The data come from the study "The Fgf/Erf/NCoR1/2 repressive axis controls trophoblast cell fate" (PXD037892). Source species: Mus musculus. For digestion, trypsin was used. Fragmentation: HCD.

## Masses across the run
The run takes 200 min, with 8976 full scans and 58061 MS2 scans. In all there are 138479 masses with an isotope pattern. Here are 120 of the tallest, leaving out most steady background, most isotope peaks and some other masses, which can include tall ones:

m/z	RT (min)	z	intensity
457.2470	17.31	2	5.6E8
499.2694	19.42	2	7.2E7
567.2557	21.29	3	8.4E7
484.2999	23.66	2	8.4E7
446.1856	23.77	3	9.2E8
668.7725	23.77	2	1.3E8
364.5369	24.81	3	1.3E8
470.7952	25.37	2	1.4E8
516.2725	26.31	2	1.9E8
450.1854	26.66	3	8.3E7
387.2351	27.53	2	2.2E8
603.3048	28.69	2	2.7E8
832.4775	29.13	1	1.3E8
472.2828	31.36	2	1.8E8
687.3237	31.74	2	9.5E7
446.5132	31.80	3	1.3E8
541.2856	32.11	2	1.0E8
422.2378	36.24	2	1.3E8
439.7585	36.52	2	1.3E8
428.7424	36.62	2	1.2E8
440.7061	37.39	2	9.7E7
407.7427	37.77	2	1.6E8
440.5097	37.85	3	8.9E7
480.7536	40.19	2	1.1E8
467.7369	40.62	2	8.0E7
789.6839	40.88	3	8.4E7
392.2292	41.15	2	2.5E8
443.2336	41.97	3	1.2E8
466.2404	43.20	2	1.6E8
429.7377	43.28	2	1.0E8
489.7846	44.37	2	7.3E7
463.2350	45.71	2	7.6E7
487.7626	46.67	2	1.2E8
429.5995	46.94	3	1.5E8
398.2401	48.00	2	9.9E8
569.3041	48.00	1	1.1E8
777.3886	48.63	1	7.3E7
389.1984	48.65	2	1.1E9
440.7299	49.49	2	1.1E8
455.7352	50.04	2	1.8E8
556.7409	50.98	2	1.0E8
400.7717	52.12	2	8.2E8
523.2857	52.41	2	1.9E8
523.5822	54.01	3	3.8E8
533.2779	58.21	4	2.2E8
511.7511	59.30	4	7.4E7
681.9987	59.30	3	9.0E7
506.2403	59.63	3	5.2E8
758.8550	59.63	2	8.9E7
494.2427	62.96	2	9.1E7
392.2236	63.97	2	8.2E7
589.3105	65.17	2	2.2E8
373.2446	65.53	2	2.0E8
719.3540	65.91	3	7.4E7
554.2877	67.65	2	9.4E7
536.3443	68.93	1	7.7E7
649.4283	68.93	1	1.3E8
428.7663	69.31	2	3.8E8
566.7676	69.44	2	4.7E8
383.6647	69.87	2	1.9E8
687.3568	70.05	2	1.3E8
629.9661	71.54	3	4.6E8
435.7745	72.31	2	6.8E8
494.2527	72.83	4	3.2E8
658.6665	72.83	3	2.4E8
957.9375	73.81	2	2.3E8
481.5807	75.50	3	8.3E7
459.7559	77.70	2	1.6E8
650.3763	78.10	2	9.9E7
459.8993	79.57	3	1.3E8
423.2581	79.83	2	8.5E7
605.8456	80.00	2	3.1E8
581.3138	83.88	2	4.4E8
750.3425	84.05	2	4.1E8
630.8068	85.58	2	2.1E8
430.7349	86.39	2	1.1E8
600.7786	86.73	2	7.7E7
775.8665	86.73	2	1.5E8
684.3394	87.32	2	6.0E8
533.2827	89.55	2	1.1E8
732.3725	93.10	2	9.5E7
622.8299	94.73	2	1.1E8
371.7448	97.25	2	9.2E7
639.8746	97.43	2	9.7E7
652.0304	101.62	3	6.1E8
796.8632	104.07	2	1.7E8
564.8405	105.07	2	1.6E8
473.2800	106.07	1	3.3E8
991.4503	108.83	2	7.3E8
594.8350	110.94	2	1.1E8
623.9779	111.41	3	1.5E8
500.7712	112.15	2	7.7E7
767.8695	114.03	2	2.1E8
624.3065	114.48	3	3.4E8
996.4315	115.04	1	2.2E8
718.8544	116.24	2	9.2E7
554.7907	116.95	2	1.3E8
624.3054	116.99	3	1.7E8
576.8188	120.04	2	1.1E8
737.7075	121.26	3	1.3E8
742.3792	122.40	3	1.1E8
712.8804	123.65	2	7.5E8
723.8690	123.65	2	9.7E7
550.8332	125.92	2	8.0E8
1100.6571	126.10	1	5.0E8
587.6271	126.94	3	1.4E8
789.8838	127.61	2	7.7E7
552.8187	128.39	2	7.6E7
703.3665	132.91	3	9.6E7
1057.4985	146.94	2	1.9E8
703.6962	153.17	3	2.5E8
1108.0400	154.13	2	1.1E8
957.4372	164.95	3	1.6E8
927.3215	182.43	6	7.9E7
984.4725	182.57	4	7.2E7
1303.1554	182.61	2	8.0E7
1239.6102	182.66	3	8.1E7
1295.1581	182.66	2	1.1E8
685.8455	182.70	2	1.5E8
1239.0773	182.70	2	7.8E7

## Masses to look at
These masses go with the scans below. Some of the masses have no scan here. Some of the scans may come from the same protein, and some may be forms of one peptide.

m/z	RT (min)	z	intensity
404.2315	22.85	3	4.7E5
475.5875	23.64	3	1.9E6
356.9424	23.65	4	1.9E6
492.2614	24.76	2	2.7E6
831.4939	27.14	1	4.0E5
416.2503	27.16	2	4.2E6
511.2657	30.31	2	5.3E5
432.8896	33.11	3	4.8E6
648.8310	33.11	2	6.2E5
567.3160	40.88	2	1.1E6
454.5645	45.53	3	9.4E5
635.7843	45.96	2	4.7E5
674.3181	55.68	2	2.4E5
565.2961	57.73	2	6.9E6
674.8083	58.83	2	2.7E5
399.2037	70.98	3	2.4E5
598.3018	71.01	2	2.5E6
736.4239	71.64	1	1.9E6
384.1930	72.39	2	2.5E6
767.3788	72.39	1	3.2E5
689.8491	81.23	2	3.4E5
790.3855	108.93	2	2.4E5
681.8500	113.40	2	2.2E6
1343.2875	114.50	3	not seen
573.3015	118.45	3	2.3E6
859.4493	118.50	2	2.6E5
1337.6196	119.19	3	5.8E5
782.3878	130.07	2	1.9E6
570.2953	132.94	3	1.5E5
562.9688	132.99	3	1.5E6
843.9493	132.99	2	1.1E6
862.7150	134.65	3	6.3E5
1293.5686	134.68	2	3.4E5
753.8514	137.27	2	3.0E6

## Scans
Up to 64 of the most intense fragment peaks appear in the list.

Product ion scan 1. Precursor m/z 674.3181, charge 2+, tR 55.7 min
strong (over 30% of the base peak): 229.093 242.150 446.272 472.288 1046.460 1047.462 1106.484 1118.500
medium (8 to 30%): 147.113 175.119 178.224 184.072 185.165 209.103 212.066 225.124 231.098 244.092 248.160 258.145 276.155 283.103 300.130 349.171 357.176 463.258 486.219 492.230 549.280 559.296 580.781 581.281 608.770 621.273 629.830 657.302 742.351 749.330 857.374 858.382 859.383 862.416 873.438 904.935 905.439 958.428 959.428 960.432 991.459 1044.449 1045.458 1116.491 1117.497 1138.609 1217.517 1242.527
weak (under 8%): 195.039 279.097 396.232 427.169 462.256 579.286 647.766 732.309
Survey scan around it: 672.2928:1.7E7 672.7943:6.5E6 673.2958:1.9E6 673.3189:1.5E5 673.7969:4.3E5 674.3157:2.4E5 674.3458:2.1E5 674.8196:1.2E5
Plausible peptides: {"LQDELQESEEK": "almost certain, 99%"}
Protein: Kinesin-like protein KIF20B (Kif20b, Q80WE4)
Peaks accounted for: 147.11 is y1; 276.16 is y2; 492.23 is y4; 621.27 is y5; 749.33 is y6; 862.42 is y7; 991.46 is y8; 1106.48 is y9; 242.15 is b2; 357.18 is b3; 486.22 is b4; 258.15 is y2-H2O; 732.31 is y6-NH3; 1217.52 is y10-NH3; 608.77 is y10-H2O^2; 225.12 is b2-NH3

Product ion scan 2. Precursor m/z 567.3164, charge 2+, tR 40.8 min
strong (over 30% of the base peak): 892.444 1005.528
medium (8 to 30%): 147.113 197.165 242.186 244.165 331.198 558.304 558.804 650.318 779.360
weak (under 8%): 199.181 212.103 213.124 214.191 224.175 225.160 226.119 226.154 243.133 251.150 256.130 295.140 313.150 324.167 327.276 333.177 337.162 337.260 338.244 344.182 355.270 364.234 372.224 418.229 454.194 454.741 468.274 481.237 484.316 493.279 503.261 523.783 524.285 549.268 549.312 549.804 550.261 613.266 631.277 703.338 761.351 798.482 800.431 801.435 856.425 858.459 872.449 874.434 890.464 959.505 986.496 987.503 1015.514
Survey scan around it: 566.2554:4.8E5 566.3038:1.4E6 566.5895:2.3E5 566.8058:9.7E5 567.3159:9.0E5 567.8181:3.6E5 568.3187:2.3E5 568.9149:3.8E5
Plausible peptides: {"KIIETMSSPK": "almost certain, 99%"}
Protein: Kinesin-like protein KIF20B (Kif20b, Q80WE4)
Peaks accounted for: 147.11 is y1; 244.17 is y2; 331.20 is y3; 418.23 is y4; 549.27 is y5; 650.32 is y6; 779.36 is y7; 892.44 is y8; 1005.53 is y9; 242.19 is b2; 355.27 is b3; 484.32 is b4; 890.46 is b8; 226.15 is y2-H2O; 761.35 is y7-H2O; 874.43 is y8-H2O; 224.18 is b2-H2O; 225.16 is b2-NH3; 337.26 is b3-H2O; 338.24 is b3-NH3; 872.45 is b8-H2O; 214.19 is a2; 327.28 is a3; 558.30 is p-H2O^2; 558.80 is p-NH3^2; 243.13 is internal-IE; 344.18 is internal-IET

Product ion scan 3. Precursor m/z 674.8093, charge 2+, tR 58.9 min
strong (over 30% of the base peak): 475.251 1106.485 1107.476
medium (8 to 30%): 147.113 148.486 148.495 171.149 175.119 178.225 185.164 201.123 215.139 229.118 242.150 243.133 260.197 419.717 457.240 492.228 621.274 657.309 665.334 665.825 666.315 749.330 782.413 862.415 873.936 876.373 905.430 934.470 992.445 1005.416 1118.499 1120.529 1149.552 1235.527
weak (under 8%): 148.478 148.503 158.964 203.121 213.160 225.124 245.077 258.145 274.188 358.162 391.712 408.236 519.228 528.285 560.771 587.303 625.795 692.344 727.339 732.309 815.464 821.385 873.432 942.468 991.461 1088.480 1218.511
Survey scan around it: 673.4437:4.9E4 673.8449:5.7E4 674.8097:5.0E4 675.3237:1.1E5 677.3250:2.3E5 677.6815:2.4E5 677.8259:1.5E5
Against scan 1, the neutral mass is about 0.98 Da heavier. Recurring here: that scan's y1, y4, y5, y6, y7, y8 and y9. Moved by the same mass: that scan's b2 to 243.13, b3 to 358.16.
Plausible peptides: {"LQ(deam)DELQESEEK": "highly likely, 95%"}
Protein: Kinesin-like protein KIF20B (Kif20b, Q80WE4)
Peaks accounted for: 147.11 is y1; 492.23 is y4; 621.27 is y5; 749.33 is y6; 862.42 is y7; 991.46 is y8; 1106.49 is y9; 1235.53 is y10; 243.13 is b2; 358.16 is b3; 258.15 is y2-H2O; 732.31 is y6-NH3; 1088.48 is y9-H2O; 1218.51 is y10-NH3; 225.12 is b2-H2O; 215.14 is a2

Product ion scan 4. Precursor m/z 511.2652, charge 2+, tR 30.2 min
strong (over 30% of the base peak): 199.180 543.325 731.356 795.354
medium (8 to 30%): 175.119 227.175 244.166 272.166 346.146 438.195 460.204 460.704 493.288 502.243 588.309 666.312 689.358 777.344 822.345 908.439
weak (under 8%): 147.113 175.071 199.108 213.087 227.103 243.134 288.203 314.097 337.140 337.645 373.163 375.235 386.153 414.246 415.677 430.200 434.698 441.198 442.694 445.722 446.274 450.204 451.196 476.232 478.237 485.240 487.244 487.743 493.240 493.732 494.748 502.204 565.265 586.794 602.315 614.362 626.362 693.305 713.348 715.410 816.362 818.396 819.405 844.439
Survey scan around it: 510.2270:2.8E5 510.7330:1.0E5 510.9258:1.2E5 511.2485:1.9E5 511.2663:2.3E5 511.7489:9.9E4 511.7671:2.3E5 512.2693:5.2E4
Plausible peptides: {"IIETM(ox)SSPK": "almost certain, 99%"}
Protein: Kinesin-like protein KIF20B (Kif20b, Q80WE4)
Peaks accounted for: 147.11 is y1; 244.17 is y2; 565.27 is y5; 666.31 is y6; 795.35 is y7; 908.44 is y8; 227.18 is b2; 602.32 is y6-CH4SO; 731.36 is y7-CH4SO; 777.34 is y7-H2O; 844.44 is y8-CH4SO; 445.72 is y8-H2O^2; 199.18 is a2; 175.07 is internal-SS; 243.13 is internal-IE

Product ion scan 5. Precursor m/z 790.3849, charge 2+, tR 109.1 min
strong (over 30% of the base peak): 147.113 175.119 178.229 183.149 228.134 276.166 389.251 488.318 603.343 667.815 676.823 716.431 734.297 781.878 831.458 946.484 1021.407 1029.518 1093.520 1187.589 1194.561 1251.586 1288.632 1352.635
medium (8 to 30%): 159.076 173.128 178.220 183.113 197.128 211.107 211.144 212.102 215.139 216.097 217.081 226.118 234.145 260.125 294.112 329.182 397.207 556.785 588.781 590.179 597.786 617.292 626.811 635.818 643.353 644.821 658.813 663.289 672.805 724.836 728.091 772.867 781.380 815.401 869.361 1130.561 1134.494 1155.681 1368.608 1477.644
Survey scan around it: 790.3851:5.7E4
Plausible peptides: {"LNTGTM(ox)DDLDVLTR": "almost certain, 99%"}
Protein: Kinesin-like protein KIF20B (Kif20b, Q80WE4)
Peaks accounted for: 175.12 is y1; 276.17 is y2; 389.25 is y3; 488.32 is y4; 603.34 is y5; 716.43 is y6; 831.46 is y7; 946.48 is y8; 1093.52 is y9; 1194.56 is y10; 597.79 is y10^2; 1251.59 is y11; 1352.64 is y12; 676.82 is y12^2; 228.13 is b2; 329.18 is b3; 1029.52 is y9-CH4SO; 1130.56 is y10-CH4SO; 588.78 is y10-H2O^2; 1187.59 is y11-CH4SO; 617.29 is y11-H2O^2; 1288.63 is y12-CH4SO; 644.82 is y12-CH4SO^2; 667.82 is y12-H2O^2; 724.84 is y13-H2O^2; 211.11 is b2-NH3; 781.38 is p-H2O^2; 781.88 is p-NH3^2; 159.08 is internal-TG; 197.13 is internal-LT-H2O; 215.14 is internal-LT; 216.10 is internal-NT; 260.13 is internal-TGT

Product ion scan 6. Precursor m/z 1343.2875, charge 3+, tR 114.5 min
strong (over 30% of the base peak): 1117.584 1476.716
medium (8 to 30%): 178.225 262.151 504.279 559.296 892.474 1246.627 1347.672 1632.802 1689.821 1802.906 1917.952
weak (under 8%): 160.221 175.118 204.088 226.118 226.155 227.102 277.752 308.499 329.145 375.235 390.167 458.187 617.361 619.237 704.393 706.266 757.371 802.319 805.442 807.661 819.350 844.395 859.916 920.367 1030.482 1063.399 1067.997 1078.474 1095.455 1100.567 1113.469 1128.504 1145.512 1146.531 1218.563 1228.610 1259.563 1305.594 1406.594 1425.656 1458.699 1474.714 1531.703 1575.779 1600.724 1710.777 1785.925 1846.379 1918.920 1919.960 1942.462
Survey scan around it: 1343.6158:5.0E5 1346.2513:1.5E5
Plausible peptides: {"STGTENQTM(ox)NPKPEYNDSVDLGGVETEPQSTSLEISR isolated at M+1": "more likely than not, 65%", "STGTENQTM(ox)NPKPEYN(deam)DSVDLGGVETEPQSTSLEISR": "less likely, 30%"}
Protein: Kinesin-like protein KIF20B (Kif20b, Q80WE4)
Peaks accounted for under the best match: 175.12 is y1; 262.15 is y2; 375.24 is y3; 504.28 is y4; 617.36 is y5; 704.39 is y6; 805.44 is y7; 892.47 is y8; 1117.58 is y10; 559.30 is y10^2; 1246.63 is y11; 1347.67 is y12; 1476.72 is y13; 1575.78 is y14; 1632.80 is y15; 1689.82 is y16; 1802.91 is y17; 1917.95 is y18; 819.35 is b8; 1100.57 is y10-NH3; 1228.61 is y11-H2O; 1458.70 is y13-H2O; 1710.78 is y31-NH3^2; 329.15 is b4-H2O; 458.19 is b5-H2O; 802.32 is b8-NH3; 1063.40 is b10-NH3; 226.12 is internal-PQ; 226.16 is internal-PK; 227.10 is internal-PE; 390.17 is internal-PEY; 619.24 is internal-PEYND; 706.27 is internal-PEYNDS

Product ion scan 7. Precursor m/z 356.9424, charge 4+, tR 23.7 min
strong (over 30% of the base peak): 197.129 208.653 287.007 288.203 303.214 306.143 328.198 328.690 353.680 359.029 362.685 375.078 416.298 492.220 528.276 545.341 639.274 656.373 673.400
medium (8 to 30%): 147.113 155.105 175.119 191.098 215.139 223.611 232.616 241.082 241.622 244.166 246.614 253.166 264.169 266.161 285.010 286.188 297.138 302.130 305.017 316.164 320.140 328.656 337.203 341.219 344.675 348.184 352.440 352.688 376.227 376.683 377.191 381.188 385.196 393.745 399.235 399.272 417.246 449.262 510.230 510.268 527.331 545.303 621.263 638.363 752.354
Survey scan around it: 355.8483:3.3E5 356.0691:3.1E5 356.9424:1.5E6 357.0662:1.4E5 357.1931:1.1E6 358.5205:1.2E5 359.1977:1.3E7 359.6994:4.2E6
Plausible peptides: {"HKDEEIQELRK": "almost certain, 99%"}
Protein: Kinesin-like protein KIF20B (Kif20b, Q80WE4)
Peaks accounted for: 147.11 is y1; 303.21 is y2; 416.30 is y3; 208.65 is y3^2; 545.34 is y4; 673.40 is y5; 337.20 is y5^2; 393.75 is y6^2; 266.16 is b2; 381.19 is b3; 191.10 is b3^2; 510.23 is b4; 639.27 is b5; 320.14 is b5^2; 752.35 is b6; 376.68 is b6^2; 286.19 is y2-NH3; 399.27 is y3-NH3; 527.33 is y4-H2O; 264.17 is y4-H2O^2; 656.37 is y5-NH3; 328.20 is y5-H2O^2; 328.69 is y5-NH3^2; 449.26 is y7-H2O^2; 492.22 is b4-H2O; 246.61 is b4-H2O^2; 621.26 is b5-H2O; 352.44 is p-H2O^4; 352.69 is p-NH3^4; 399.24 is internal-ELR

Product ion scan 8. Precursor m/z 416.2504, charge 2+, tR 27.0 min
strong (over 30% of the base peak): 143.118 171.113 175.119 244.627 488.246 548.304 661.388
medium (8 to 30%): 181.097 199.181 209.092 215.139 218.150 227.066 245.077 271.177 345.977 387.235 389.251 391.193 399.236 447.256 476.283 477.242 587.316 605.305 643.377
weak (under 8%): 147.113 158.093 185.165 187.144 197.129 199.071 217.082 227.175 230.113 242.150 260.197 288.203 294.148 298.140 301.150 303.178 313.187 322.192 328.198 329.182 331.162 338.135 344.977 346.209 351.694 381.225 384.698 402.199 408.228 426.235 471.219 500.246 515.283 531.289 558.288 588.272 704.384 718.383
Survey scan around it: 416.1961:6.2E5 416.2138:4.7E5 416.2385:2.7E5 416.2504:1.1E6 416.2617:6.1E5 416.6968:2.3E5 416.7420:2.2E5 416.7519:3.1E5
Plausible peptides: {"AVLTTQAK": "almost certain, 99%"}
Protein: Kinesin-like protein KIF20B (Kif20b, Q80WE4)
Peaks accounted for: 147.11 is y1; 218.15 is y2; 346.21 is y3; 447.26 is y4; 548.30 is y5; 661.39 is y6; 171.11 is b2; 328.20 is y3-H2O; 329.18 is y3-NH3; 643.38 is y6-H2O; 322.19 is y6-H2O^2; 143.12 is a2; 301.15 is internal-TQA; 331.16 is internal-TTQ; 402.20 is internal-TTQA

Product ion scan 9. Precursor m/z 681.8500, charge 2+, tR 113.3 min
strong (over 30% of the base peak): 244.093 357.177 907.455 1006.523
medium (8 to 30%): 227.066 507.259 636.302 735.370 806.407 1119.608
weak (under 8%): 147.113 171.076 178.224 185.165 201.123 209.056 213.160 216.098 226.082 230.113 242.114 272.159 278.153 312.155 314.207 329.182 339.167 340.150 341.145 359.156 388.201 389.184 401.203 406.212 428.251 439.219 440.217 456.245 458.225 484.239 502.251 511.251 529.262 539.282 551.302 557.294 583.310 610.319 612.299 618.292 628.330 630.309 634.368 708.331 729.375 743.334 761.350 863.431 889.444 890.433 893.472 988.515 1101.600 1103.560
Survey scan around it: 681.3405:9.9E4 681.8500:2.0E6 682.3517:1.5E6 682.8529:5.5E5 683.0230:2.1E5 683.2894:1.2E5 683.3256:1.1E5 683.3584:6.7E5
Plausible peptides: {"DQLVTAVETQMK": "almost certain, 99%"}
Protein: Kinesin-like protein KIF20B (Kif20b, Q80WE4)
Peaks accounted for: 147.11 is y1; 278.15 is y2; 406.21 is y3; 507.26 is y4; 636.30 is y5; 735.37 is y6; 806.41 is y7; 907.46 is y8; 1006.52 is y9; 1119.61 is y10; 244.09 is b2; 357.18 is b3; 456.25 is b4; 557.29 is b5; 628.33 is b6; 388.20 is y3-H2O; 389.18 is y3-NH3; 618.29 is y5-H2O; 889.44 is y8-H2O; 890.43 is y8-NH3; 988.52 is y9-H2O; 1101.60 is y10-H2O; 551.30 is y10-H2O^2; 226.08 is b2-H2O; 227.07 is b2-NH3; 339.17 is b3-H2O; 340.15 is b3-NH3; 439.22 is b4-NH3; 539.28 is b5-H2O; 610.32 is b6-H2O; 216.10 is a2; 329.18 is a3; 428.25 is a4; 185.17 is internal-LV-CO; 201.12 is internal-VT; 213.16 is internal-LV; 230.11 is internal-TQ; 272.16 is internal-VTA; 314.21 is internal-LVT; 341.15 is internal-ETQ-H2O; 359.16 is internal-ETQ; 401.20 is internal-TAVE; 458.23 is internal-VETQ

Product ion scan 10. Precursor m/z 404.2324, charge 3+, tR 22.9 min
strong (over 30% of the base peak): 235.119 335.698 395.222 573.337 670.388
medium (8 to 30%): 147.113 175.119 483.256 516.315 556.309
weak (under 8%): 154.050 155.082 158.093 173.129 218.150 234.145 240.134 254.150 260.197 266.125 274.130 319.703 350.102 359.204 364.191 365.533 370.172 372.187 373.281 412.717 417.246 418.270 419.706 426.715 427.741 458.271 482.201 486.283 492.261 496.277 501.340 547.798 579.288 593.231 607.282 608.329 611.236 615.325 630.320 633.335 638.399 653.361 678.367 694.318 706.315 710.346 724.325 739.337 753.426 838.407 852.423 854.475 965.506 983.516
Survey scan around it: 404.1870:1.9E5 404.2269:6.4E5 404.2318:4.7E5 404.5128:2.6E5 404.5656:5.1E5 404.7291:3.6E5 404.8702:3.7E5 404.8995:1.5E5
Plausible peptides: {"VKETDHQILK": "highly likely, 90%"}
Protein: Kinesin-like protein KIF20B (Kif20b, Q80WE4)
Peaks accounted for: 147.11 is y1; 260.20 is y2; 373.28 is y3; 501.34 is y4; 638.40 is y5; 319.70 is y5^2; 753.43 is y6; 854.48 is y7; 427.74 is y7^2; 983.52 is y8; 492.26 is y8^2; 556.31 is y9^2; 710.35 is b6; 838.41 is b7; 419.71 is b7^2; 965.51 is y8-H2O; 483.26 is y8-H2O^2; 547.80 is y9-NH3^2

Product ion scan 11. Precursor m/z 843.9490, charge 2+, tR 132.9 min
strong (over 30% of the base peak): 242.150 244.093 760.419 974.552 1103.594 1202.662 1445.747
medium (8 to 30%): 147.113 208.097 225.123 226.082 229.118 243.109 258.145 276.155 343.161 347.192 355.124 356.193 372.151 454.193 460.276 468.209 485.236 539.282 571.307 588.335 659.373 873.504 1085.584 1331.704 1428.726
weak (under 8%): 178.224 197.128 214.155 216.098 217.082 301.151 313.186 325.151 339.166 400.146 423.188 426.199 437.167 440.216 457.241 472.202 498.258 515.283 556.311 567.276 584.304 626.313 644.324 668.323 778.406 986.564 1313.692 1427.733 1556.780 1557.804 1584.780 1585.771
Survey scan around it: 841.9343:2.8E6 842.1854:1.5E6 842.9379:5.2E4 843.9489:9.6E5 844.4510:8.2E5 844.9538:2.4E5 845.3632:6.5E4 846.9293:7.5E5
Plausible peptides: {"LQNEVETLTAQLAEK": "almost certain, 99%"}
Protein: Kinesin-like protein KIF20B (Kif20b, Q80WE4)
Peaks accounted for: 147.11 is y1; 276.16 is y2; 347.19 is y3; 460.28 is y4; 588.34 is y5; 659.37 is y6; 760.42 is y7; 873.50 is y8; 974.55 is y9; 1103.59 is y10; 1202.66 is y11; 1331.70 is y12; 1445.75 is y13; 242.15 is b2; 356.19 is b3; 485.24 is b4; 584.30 is b5; 258.15 is y2-H2O; 571.31 is y5-NH3; 1085.58 is y10-H2O; 1313.69 is y12-H2O; 1427.73 is y13-H2O; 1428.73 is y13-NH3; 1556.78 is y14-NH3; 778.41 is y14-H2O^2; 225.12 is b2-NH3; 339.17 is b3-NH3; 468.21 is b4-NH3; 567.28 is b5-NH3; 214.16 is a2; 457.24 is a4; 556.31 is a5; 216.10 is internal-NE-CO; 226.08 is internal-NE-H2O; 229.12 is internal-EV; 243.11 is internal-QN; 244.09 is internal-NE; 301.15 is internal-TAQ; 313.19 is internal-AQL; 325.15 is internal-NEV-H2O; 343.16 is internal-NEV; 372.15 is internal-QNE; 472.20 is internal-NEVE

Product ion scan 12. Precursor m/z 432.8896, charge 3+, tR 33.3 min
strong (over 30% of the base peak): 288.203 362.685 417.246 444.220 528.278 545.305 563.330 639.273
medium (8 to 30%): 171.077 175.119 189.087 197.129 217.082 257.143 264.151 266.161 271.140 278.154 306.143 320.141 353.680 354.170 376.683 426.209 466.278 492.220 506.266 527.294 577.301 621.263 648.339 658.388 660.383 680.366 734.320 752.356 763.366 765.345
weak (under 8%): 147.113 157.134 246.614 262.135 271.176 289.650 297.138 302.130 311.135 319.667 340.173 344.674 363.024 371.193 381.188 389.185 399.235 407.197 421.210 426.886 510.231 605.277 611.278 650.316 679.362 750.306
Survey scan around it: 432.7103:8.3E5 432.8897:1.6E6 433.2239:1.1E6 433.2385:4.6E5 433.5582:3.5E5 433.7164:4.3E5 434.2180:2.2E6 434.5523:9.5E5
Against scan 7, this peptide measures about 128.09 Da lighter. Recurring here: scan 7's b2, b3, b4, b5, b5^2, b6 and b6^2. Moved by the same mass: scan 7's y2 to 175.12 (y1 here), y3 to 288.20 (y2 here), y4 to 417.25 (y3 here), y5 to 545.31 (y4 here).
Plausible peptides: {"HKDEEIQELR": "almost certain, 99%"}
Protein: Kinesin-like protein KIF20B (Kif20b, Q80WE4)
Peaks accounted for: 175.12 is y1; 288.20 is y2; 417.25 is y3; 545.31 is y4; 658.39 is y5; 266.16 is b2; 381.19 is b3; 510.23 is b4; 639.27 is b5; 320.14 is b5^2; 752.36 is b6; 376.68 is b6^2; 271.18 is y2-NH3; 399.24 is y3-H2O; 527.29 is y4-H2O; 528.28 is y4-NH3; 264.15 is y4-H2O^2; 492.22 is b4-H2O; 246.61 is b4-H2O^2; 621.26 is b5-H2O; 311.14 is b5-H2O^2; 611.28 is a5; 426.89 is p-H2O^3; 371.19 is internal-EIQ

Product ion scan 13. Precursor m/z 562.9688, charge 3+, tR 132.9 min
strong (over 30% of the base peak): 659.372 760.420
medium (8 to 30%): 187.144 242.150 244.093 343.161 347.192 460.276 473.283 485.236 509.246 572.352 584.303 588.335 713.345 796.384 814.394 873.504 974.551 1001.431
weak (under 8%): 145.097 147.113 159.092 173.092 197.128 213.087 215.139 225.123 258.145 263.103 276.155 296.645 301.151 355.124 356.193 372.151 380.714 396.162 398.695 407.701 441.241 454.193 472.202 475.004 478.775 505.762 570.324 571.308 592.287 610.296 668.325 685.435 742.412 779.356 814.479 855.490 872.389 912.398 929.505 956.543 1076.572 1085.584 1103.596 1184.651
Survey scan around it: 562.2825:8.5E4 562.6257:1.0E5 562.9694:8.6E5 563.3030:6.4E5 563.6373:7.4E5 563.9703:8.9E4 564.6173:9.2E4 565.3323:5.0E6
The same neutral mass as scan 11, at another charge and at about the same time. Recurring here: scan 11's y3, y4, y5, y6, y7, y8, y9 and y10.
Plausible peptides: {"LQNEVETLTAQLAEK": "almost certain, 99%"}
Protein: Kinesin-like protein KIF20B (Kif20b, Q80WE4)
Peaks accounted for: 147.11 is y1; 276.16 is y2; 347.19 is y3; 460.28 is y4; 588.34 is y5; 659.37 is y6; 760.42 is y7; 380.71 is y7^2; 873.50 is y8; 974.55 is y9; 1103.60 is y10; 242.15 is b2; 356.19 is b3; 485.24 is b4; 584.30 is b5; 713.35 is b6; 814.39 is b7; 258.15 is y2-H2O; 570.32 is y5-H2O; 571.31 is y5-NH3; 742.41 is y7-H2O; 855.49 is y8-H2O; 956.54 is y9-H2O; 478.78 is y9-H2O^2; 1085.58 is y10-H2O; 1184.65 is y11-H2O; 225.12 is b2-NH3; 796.38 is b7-H2O; 145.10 is internal-TA-CO; 173.09 is internal-TA; 187.14 is internal-TL-CO; 197.13 is internal-TL-H2O; 215.14 is internal-TL; 244.09 is internal-NE; 301.15 is internal-TAQ; 343.16 is internal-NEV; 372.15 is internal-QNE; 472.20 is internal-NEVE

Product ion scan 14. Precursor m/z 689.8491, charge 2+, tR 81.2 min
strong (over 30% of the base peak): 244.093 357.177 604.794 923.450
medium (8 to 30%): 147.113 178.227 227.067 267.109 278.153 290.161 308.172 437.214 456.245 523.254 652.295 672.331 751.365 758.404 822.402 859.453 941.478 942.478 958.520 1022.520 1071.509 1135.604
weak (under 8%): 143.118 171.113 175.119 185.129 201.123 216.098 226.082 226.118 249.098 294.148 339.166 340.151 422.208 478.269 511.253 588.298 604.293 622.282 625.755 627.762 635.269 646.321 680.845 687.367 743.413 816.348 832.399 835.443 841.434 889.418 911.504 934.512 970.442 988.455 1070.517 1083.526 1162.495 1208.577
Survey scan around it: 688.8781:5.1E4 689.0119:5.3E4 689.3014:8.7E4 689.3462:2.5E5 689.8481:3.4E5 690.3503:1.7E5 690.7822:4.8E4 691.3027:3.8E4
Relative to scan 9, this peptide measures about 16.00 Da heavier. Shared peaks include that scan's b2, b3, b4 and y1. Shifted by that mass: that scan's y2 to 294.15, y3 to 422.21, y4 to 523.25, y5 to 652.30, y6 to 751.37.
Plausible peptides: {"DQLVTAVETQM(ox)K": "almost certain, 99%"}
Protein: Kinesin-like protein KIF20B (Kif20b, Q80WE4)
Peaks accounted for: 147.11 is y1; 294.15 is y2; 422.21 is y3; 523.25 is y4; 652.30 is y5; 751.37 is y6; 822.40 is y7; 923.45 is y8; 1022.52 is y9; 1135.60 is y10; 244.09 is b2; 357.18 is b3; 456.25 is b4; 588.30 is y5-CH4SO; 635.27 is y5-NH3; 687.37 is y6-CH4SO; 758.40 is y7-CH4SO; 859.45 is y8-CH4SO; 958.52 is y9-CH4SO; 226.08 is b2-H2O; 227.07 is b2-NH3; 339.17 is b3-H2O; 340.15 is b3-NH3; 216.10 is a2; 680.85 is p-H2O^2; 143.12 is internal-AV-CO; 171.11 is internal-AV; 201.12 is internal-VT

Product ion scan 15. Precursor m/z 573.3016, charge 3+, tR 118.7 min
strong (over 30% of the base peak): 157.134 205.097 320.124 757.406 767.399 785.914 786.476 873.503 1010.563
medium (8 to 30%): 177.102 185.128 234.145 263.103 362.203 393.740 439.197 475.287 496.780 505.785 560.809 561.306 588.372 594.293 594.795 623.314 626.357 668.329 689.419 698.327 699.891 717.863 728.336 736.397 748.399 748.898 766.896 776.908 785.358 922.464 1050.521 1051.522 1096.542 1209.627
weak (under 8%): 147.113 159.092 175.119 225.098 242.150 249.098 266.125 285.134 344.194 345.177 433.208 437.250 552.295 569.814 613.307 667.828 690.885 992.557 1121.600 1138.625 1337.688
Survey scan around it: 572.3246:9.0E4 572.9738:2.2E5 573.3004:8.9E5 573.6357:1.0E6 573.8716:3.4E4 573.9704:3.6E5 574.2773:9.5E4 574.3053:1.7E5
Plausible peptides: {"FGDFLQHSPTILQSK": "almost certain, 99%"}
Protein: Kinesin-like protein KIF20B (Kif20b, Q80WE4)
Peaks accounted for: 147.11 is y1; 234.15 is y2; 362.20 is y3; 475.29 is y4; 588.37 is y5; 689.42 is y6; 786.48 is y7; 393.74 is y7^2; 873.50 is y8; 1010.56 is y9; 505.79 is y9^2; 1138.63 is y10; 569.81 is y10^2; 626.36 is y11^2; 699.89 is y12^2; 757.41 is y13^2; 785.91 is y14^2; 205.10 is b2; 320.12 is b3; 344.19 is y3-H2O; 345.18 is y3-NH3; 992.56 is y9-H2O; 496.78 is y9-H2O^2; 1121.60 is y10-NH3; 560.81 is y10-H2O^2; 561.31 is y10-NH3^2; 690.89 is y12-H2O^2; 748.40 is y13-H2O^2; 748.90 is y13-NH3^2; 776.91 is y14-H2O^2; 613.31 is b11-H2O^2; 177.10 is a2; 225.10 is internal-HS; 242.15 is internal-LQ; 263.10 is internal-DF; 266.13 is internal-QH; 433.21 is internal-GDFL

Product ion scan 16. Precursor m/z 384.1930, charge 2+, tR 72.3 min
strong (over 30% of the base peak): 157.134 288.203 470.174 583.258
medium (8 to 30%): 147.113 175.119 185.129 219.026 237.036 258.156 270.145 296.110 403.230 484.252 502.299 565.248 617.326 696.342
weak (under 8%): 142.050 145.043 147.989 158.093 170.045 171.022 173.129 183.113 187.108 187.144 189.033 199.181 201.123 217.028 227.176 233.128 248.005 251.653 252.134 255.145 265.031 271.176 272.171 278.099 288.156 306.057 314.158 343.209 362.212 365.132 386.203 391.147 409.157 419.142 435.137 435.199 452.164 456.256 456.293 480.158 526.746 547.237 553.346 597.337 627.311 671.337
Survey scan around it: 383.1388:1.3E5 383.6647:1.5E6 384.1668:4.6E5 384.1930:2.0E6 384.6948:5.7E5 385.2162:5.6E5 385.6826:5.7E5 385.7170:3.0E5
Plausible peptides: {"ALLSSC(mmts)K": "almost certain, 98%"}
Protein: Kinesin-like protein KIF20B (Kif20b, Q80WE4)
Peaks accounted for: 147.11 is y1; 296.11 is y2; 470.17 is y4; 583.26 is y5; 696.34 is y6; 185.13 is b2; 278.10 is y2-H2O; 365.13 is y3-H2O; 452.16 is y4-H2O; 565.25 is y5-H2O; 157.13 is a2; 173.13 is internal-LS-CO; 183.11 is internal-LS-H2O; 199.18 is internal-LL-CO; 201.12 is internal-LS; 219.03 is internal-SC(mmts)-H2O; 227.18 is internal-LL; 237.04 is internal-SC(mmts); 270.15 is internal-LSS-H2O; 288.16 is internal-LSS

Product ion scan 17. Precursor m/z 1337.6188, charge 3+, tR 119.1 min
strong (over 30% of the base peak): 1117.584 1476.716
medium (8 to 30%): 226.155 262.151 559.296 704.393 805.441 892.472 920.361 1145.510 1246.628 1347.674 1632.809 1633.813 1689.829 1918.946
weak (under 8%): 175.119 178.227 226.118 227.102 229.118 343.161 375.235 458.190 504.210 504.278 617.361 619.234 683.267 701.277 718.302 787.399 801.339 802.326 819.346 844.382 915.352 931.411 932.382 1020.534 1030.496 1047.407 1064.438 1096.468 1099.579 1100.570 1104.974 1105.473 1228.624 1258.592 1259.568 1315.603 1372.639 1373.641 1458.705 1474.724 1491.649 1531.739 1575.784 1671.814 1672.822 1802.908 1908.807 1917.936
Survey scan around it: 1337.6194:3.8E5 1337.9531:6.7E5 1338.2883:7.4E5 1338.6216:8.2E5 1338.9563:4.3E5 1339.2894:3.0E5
Plausible peptides: {"STGTENQTMNPKPEYNDSVDLGGVETEPQSTSLEISR": "almost certain, 99%"}
Protein: Kinesin-like protein KIF20B (Kif20b, Q80WE4)
Peaks accounted for: 175.12 is y1; 262.15 is y2; 375.24 is y3; 504.28 is y4; 617.36 is y5; 704.39 is y6; 805.44 is y7; 892.47 is y8; 1020.53 is y9; 1117.58 is y10; 559.30 is y10^2; 1246.63 is y11; 1347.67 is y12; 1476.72 is y13; 1575.78 is y14; 1632.81 is y15; 1689.83 is y16; 1802.91 is y17; 1917.94 is y18; 718.30 is b7; 819.35 is b8; 1064.44 is b10; 1104.97 is b20^2; 1099.58 is y10-H2O; 1228.62 is y11-H2O; 1458.71 is y13-H2O; 1671.81 is y16-H2O; 458.19 is b5-H2O; 701.28 is b7-NH3; 801.34 is b8-H2O; 802.33 is b8-NH3; 932.38 is b9-H2O; 1047.41 is b10-NH3; 226.12 is internal-PQ; 226.16 is internal-PK; 227.10 is internal-PE; 229.12 is internal-DL; 343.16 is internal-DLGG; 504.21 is internal-PEYN; 619.23 is internal-PEYND; 1105.47 is b20^2 iso1; 1633.81 is y15 iso1; 1672.82 is y16-H2O iso1; 1918.95 is y18 iso1

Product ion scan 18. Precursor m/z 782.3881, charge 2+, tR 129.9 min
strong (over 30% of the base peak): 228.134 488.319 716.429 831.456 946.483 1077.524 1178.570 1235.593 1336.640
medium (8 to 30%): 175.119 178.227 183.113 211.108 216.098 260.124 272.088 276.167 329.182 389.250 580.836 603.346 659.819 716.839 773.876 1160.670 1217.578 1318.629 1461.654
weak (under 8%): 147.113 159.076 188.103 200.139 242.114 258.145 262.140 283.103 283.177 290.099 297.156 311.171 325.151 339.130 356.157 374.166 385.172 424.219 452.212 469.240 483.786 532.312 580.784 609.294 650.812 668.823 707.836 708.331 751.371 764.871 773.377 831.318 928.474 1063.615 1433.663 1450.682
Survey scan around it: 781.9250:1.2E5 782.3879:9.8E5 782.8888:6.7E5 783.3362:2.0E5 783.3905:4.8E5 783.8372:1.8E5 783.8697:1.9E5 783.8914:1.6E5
Compared with scan 5, this peptide measures about 15.99 Da lighter. Recurring here: that scan's y1, y2, y3, y4, y5, y6, y7 and y8. Moved by the same mass, divided by the ion's charge: scan 5's y9 to 1077.52, y10 to 1178.57, y11 to 1235.59, y12 to 1336.64, y12^2 to 668.82.
Plausible peptides: {"LNTGTMDDLDVLTR": "almost certain, 99%"}
Protein: Kinesin-like protein KIF20B (Kif20b, Q80WE4)
Peaks accounted for: 175.12 is y1; 276.17 is y2; 389.25 is y3; 488.32 is y4; 603.35 is y5; 716.43 is y6; 831.46 is y7; 946.48 is y8; 1077.52 is y9; 1178.57 is y10; 1235.59 is y11; 1336.64 is y12; 668.82 is y12^2; 1450.68 is y13; 228.13 is b2; 329.18 is b3; 928.47 is y8-H2O; 580.78 is y10-H2O^2; 1217.58 is y11-H2O; 609.29 is y11-H2O^2; 1318.63 is y12-H2O; 659.82 is y12-H2O^2; 1433.66 is y13-NH3; 716.84 is y13-H2O^2; 211.11 is b2-NH3; 311.17 is b3-H2O; 469.24 is b5-H2O; 831.32 is b8-NH3; 200.14 is a2; 773.38 is p-H2O^2; 773.88 is p-NH3^2; 159.08 is internal-TG; 188.10 is internal-NT-CO; 216.10 is internal-NT; 242.11 is internal-TGT-H2O; 260.12 is internal-TGT; 374.17 is internal-NTGT

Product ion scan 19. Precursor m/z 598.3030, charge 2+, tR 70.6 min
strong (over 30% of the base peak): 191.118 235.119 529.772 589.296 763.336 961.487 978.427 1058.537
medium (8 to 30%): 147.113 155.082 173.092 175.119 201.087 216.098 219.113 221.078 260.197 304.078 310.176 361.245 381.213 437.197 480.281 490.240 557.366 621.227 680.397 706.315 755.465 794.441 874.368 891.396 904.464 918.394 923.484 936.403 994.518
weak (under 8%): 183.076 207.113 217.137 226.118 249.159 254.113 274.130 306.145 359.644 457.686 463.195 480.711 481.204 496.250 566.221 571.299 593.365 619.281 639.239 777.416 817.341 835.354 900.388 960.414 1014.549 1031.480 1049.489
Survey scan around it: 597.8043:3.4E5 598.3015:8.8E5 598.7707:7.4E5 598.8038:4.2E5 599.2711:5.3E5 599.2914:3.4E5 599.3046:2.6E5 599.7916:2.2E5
Plausible peptides: {"HPGC(mmts)PTPVTIK": "almost certain, 99%"}
Protein: Kinesin-like protein KIF20B (Kif20b, Q80WE4)
Peaks accounted for: 147.11 is y1; 260.20 is y2; 361.25 is y3; 557.37 is y5; 755.47 is y7; 904.46 is y8; 961.49 is y9; 1058.54 is y10; 529.77 is y10^2; 235.12 is b2; 639.24 is b6; 835.35 is b8; 936.40 is b9; 1049.49 is b10; 274.13 is b3-H2O; 621.23 is b6-H2O; 359.64 is b7-H2O^2; 817.34 is b8-H2O; 918.39 is b9-H2O; 1031.48 is b10-H2O; 589.30 is p-H2O^2; 304.08 is internal-PGC(mmts)
Probably co-isolated: EAAENSLVAYK, charge 2, m/z 597.80; its peaks: 201.09 is b2; 310.18 is y2; 381.21 is y3; 480.28 is y4; 593.37 is y5; 680.40 is y6; 794.44 is y7; 923.48 is y8; 994.52 is y9

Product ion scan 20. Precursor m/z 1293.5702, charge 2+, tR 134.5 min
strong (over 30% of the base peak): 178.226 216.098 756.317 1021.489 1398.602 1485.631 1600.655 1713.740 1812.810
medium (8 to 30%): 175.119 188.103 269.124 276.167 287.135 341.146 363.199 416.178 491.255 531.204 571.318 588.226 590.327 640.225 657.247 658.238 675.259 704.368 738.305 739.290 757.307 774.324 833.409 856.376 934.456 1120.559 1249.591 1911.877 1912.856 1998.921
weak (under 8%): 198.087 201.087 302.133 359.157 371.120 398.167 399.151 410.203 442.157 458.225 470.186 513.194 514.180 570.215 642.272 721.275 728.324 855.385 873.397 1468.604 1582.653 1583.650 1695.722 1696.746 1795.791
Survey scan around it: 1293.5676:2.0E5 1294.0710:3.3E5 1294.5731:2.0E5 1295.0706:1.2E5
Plausible peptides: {"NTAEDGSVVLDSC(mmts)EVSTENVQSTR": "almost certain, 99%"}
Protein: Kinesin-like protein KIF20B (Kif20b, Q80WE4)
Peaks accounted for: 175.12 is y1; 276.17 is y2; 363.20 is y3; 491.26 is y4; 590.33 is y5; 704.37 is y6; 833.41 is y7; 934.46 is y8; 1021.49 is y9; 1120.56 is y10; 1249.59 is y11; 1398.60 is y12; 1485.63 is y13; 1600.66 is y14; 1713.74 is y15; 1812.81 is y16; 1911.88 is y17; 1998.92 is y18; 216.10 is b2; 287.14 is b3; 416.18 is b4; 531.20 is b5; 588.23 is b6; 675.26 is b7; 774.32 is b8; 873.40 is b9; 1468.60 is y13-NH3; 1582.65 is y14-H2O; 1695.72 is y15-H2O; 1795.79 is y16-NH3; 198.09 is b2-H2O; 269.12 is b3-H2O; 398.17 is b4-H2O; 399.15 is b4-NH3; 513.19 is b5-H2O; 514.18 is b5-NH3; 570.22 is b6-H2O; 657.25 is b7-H2O; 756.32 is b8-H2O; 855.39 is b9-H2O; 856.38 is b9-NH3; 188.10 is a2; 201.09 is internal-AE; 302.13 is internal-TAE; 359.16 is internal-DGSV; 1583.65 is y14-H2O iso1

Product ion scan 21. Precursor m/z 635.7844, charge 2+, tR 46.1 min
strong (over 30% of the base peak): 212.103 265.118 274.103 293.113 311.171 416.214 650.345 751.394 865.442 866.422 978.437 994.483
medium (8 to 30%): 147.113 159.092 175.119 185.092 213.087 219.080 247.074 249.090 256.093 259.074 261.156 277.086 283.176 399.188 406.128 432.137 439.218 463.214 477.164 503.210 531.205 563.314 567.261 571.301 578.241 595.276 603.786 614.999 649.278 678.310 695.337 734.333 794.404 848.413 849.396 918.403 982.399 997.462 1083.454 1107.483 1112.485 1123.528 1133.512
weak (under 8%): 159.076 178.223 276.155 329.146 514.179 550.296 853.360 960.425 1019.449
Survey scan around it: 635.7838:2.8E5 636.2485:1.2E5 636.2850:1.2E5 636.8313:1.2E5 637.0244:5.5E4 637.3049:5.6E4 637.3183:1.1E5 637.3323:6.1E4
Plausible peptides: {"M(ox)EEAVQQYEK": "almost certain, 99%"}
Protein: Kinesin-like protein KIF20B (Kif20b, Q80WE4)
Peaks accounted for: 147.11 is y1; 276.16 is y2; 439.22 is y3; 695.34 is y5; 794.40 is y6; 865.44 is y7; 994.48 is y8; 1123.53 is y9; 277.09 is b2; 406.13 is b3; 477.16 is b4; 678.31 is y5-NH3; 848.41 is y7-NH3; 213.09 is b2-CH4SO; 259.07 is b2-H2O; 249.09 is a2; 603.79 is p-CH4SO^2

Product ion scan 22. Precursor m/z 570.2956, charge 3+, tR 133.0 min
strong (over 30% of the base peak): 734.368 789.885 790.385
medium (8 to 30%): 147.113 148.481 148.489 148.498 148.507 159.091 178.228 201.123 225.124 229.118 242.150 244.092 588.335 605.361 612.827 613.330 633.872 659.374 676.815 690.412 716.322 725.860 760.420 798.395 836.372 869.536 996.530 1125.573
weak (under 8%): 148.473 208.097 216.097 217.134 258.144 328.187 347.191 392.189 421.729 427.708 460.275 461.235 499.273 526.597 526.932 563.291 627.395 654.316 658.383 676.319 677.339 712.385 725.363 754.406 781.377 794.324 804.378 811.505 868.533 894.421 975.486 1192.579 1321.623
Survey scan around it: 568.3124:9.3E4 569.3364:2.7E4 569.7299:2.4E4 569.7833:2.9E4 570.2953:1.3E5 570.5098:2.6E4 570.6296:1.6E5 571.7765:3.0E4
Against scan 13, the neutral mass is about 21.98 Da heavier. Shared peaks include that scan's b2, y1, y3, y4, y5, y6 and y7. Shifted by that mass: that scan's b7 to 836.37, y10 to 1125.57.
Plausible peptides: {"LQNEVETLTAQLAEK plus a sodium ion in place of a proton (+21.982 Da), site not determined": "highly likely, 90%"}
Protein: Kinesin-like protein KIF20B (Kif20b, Q80WE4)
Peaks accounted for: 147.11 is y1; 347.19 is y3; 460.28 is y4; 588.34 is y5; 659.37 is y6; 760.42 is y7; 1125.57 is y10; 563.29 is y10^2; 612.83 is y11^2; 677.34 is y12^2; 734.37 is y13^2; 798.40 is y14^2; 242.15 is b2; 836.37 is b7; 258.14 is y2-H2O; 725.36 is y13-H2O^2; 725.86 is y13-NH3^2; 789.89 is y14-NH3^2; 225.12 is b2-NH3; 201.12 is internal-EV-CO; 216.10 is internal-NE-CO; 229.12 is internal-EV; 244.09 is internal-NE; 613.33 is y11^2 iso1; 790.39 is y14-NH3^2 iso1

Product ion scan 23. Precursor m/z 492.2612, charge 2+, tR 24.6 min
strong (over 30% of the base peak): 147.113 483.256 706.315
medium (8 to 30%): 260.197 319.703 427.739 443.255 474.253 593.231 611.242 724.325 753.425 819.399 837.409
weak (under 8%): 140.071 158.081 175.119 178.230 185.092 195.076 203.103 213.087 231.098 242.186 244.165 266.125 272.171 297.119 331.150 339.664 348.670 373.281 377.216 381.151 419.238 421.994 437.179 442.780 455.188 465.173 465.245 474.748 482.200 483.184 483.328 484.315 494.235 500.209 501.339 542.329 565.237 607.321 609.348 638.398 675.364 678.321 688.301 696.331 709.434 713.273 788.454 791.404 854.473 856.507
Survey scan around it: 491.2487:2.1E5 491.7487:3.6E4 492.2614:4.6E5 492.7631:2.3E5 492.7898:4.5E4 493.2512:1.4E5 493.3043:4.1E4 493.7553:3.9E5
Against scan 10, the neutral mass is about 227.17 Da lighter. Shared peaks include that scan's y2, y3, y4, y5, y5^2, y6, y7 and y7^2. Shifted by that mass: that scan's b6 to 483.18 (b4 here), b7 to 611.24 (b5 here).
Plausible peptides: {"ETDHQILK": "almost certain, 99%"}
Protein: Kinesin-like protein KIF20B (Kif20b, Q80WE4)
Peaks accounted for: 147.11 is y1; 260.20 is y2; 373.28 is y3; 501.34 is y4; 638.40 is y5; 319.70 is y5^2; 753.43 is y6; 377.22 is y6^2; 854.47 is y7; 427.74 is y7^2; 231.10 is b2; 483.18 is b4; 611.24 is b5; 724.33 is b6; 837.41 is b7; 242.19 is y2-H2O; 483.33 is y4-H2O; 484.32 is y4-NH3; 213.09 is b2-H2O; 465.17 is b4-H2O; 593.23 is b5-H2O; 297.12 is b5-H2O^2; 706.32 is b6-H2O; 819.40 is b7-H2O; 203.10 is a2; 455.19 is a4; 696.33 is a6; 483.26 is p-H2O^2; 266.13 is internal-HQ; 381.15 is internal-DHQ; 482.20 is internal-TDHQ; 494.24 is internal-DHQI

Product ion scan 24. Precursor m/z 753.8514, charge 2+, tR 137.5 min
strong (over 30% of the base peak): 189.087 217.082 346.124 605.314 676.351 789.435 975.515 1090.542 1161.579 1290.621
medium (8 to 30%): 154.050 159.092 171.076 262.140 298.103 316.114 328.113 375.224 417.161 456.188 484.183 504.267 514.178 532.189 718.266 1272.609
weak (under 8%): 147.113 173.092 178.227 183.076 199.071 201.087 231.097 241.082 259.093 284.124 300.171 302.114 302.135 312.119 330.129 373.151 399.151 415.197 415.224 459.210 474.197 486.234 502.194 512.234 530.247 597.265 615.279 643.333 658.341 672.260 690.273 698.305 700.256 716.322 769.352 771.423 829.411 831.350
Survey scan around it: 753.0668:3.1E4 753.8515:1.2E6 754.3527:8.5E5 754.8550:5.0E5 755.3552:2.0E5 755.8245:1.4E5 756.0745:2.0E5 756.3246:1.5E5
Plausible peptides: {"SEEADWLATELDK": "almost certain, 99%"}
Protein: Kinesin-like protein KIF20B (Kif20b, Q80WE4)
Peaks accounted for: 147.11 is y1; 262.14 is y2; 375.22 is y3; 504.27 is y4; 605.31 is y5; 676.35 is y6; 789.44 is y7; 975.52 is y8; 1090.54 is y9; 1161.58 is y10; 1290.62 is y11; 217.08 is b2; 346.12 is b3; 417.16 is b4; 532.19 is b5; 718.27 is b6; 831.35 is b7; 658.34 is y6-H2O; 771.42 is y7-H2O; 1272.61 is y11-H2O; 199.07 is b2-H2O; 328.11 is b3-H2O; 399.15 is b4-H2O; 514.18 is b5-H2O; 700.26 is b6-H2O; 189.09 is a2; 690.27 is a6; 173.09 is internal-AT; 183.08 is internal-EA-H2O; 201.09 is internal-EA; 231.10 is internal-TE; 241.08 is internal-EE-H2O; 259.09 is internal-EE; 284.12 is internal-ATE-H2O; 298.10 is internal-EAD-H2O; 300.17 is internal-WL; 302.11 is internal-DW; 302.14 is internal-ATE; 312.12 is internal-EEA-H2O; 316.11 is internal-EAD; 330.13 is internal-EEA; 373.15 is internal-ADW; 415.20 is internal-DWL; 459.21 is internal-TELD; 486.23 is internal-ADWL; 502.19 is internal-EADW; 159.09 is immonium W

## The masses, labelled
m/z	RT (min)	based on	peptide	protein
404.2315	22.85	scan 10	VKETDHQILK	Kif20b
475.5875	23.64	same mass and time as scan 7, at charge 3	HKDEEIQELRK	Kif20b
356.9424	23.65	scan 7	HKDEEIQELRK	Kif20b
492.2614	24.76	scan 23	ETDHQILK	Kif20b
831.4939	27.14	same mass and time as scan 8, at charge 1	AVLTTQAK	Kif20b
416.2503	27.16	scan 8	AVLTTQAK	Kif20b
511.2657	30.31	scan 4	IIETM(ox)SSPK	Kif20b
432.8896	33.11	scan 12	HKDEEIQELR	Kif20b
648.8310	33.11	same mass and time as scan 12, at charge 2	HKDEEIQELR	Kif20b
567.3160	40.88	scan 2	KIIETMSSPK	Kif20b
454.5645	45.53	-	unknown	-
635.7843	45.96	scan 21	M(ox)EEAVQQYEK	Kif20b
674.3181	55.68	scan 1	LQDELQESEEK	Kif20b
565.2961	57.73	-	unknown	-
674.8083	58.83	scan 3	LQ(deam)DELQESEEK	Kif20b
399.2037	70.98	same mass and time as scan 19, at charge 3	HPGC(mmts)PTPVTIK	Kif20b
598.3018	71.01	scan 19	HPGC(mmts)PTPVTIK	Kif20b
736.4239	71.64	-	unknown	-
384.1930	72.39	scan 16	ALLSSC(mmts)K	Kif20b
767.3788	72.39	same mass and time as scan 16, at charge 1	ALLSSC(mmts)K	Kif20b
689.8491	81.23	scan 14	DQLVTAVETQM(ox)K	Kif20b
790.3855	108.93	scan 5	LNTGTM(ox)DDLDVLTR	Kif20b
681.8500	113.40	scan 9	DQLVTAVETQMK	Kif20b
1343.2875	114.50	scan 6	STGTENQTM(ox)NPKPEYNDSVDLGGVETEPQSTSLEISR isolated at M+1 (uncertain)	Kif20b
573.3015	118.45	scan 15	FGDFLQHSPTILQSK	Kif20b
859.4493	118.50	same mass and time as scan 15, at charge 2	FGDFLQHSPTILQSK	Kif20b
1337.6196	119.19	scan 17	STGTENQTMNPKPEYNDSVDLGGVETEPQSTSLEISR	Kif20b
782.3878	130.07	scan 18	LNTGTMDDLDVLTR	Kif20b
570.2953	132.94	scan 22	LQNEVETLTAQLAEK, carrying a sodium ion in place of a proton (+21.982 Da) at an undetermined site	Kif20b
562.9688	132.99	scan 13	LQNEVETLTAQLAEK	Kif20b
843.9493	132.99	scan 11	LQNEVETLTAQLAEK	Kif20b
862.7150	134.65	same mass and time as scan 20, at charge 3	NTAEDGSVVLDSC(mmts)EVSTENVQSTR	Kif20b
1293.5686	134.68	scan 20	NTAEDGSVVLDSC(mmts)EVSTENVQSTR	Kif20b
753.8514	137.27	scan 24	SEEADWLATELDK	Kif20b

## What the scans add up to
- Scans 1, 2, 3, 4, 5, 6, 7, 8, 9, 10, 11, 12, 13, 14, 15, 16, 17, 18, 19, 20, 21, 22, 23 and 24: 18 peptides of Kinesin-like protein KIF20B (Kif20b, Q80WE4). These scans cover residues 1306-1315, 1352-1364, 1380-1393, 1398-1408, 1421-1428, 1451-1465, 1477-1506, 1511-1571, 1593-1603, 1687-1701, 1704-1713 and 1756-1765 of its 1774 residues.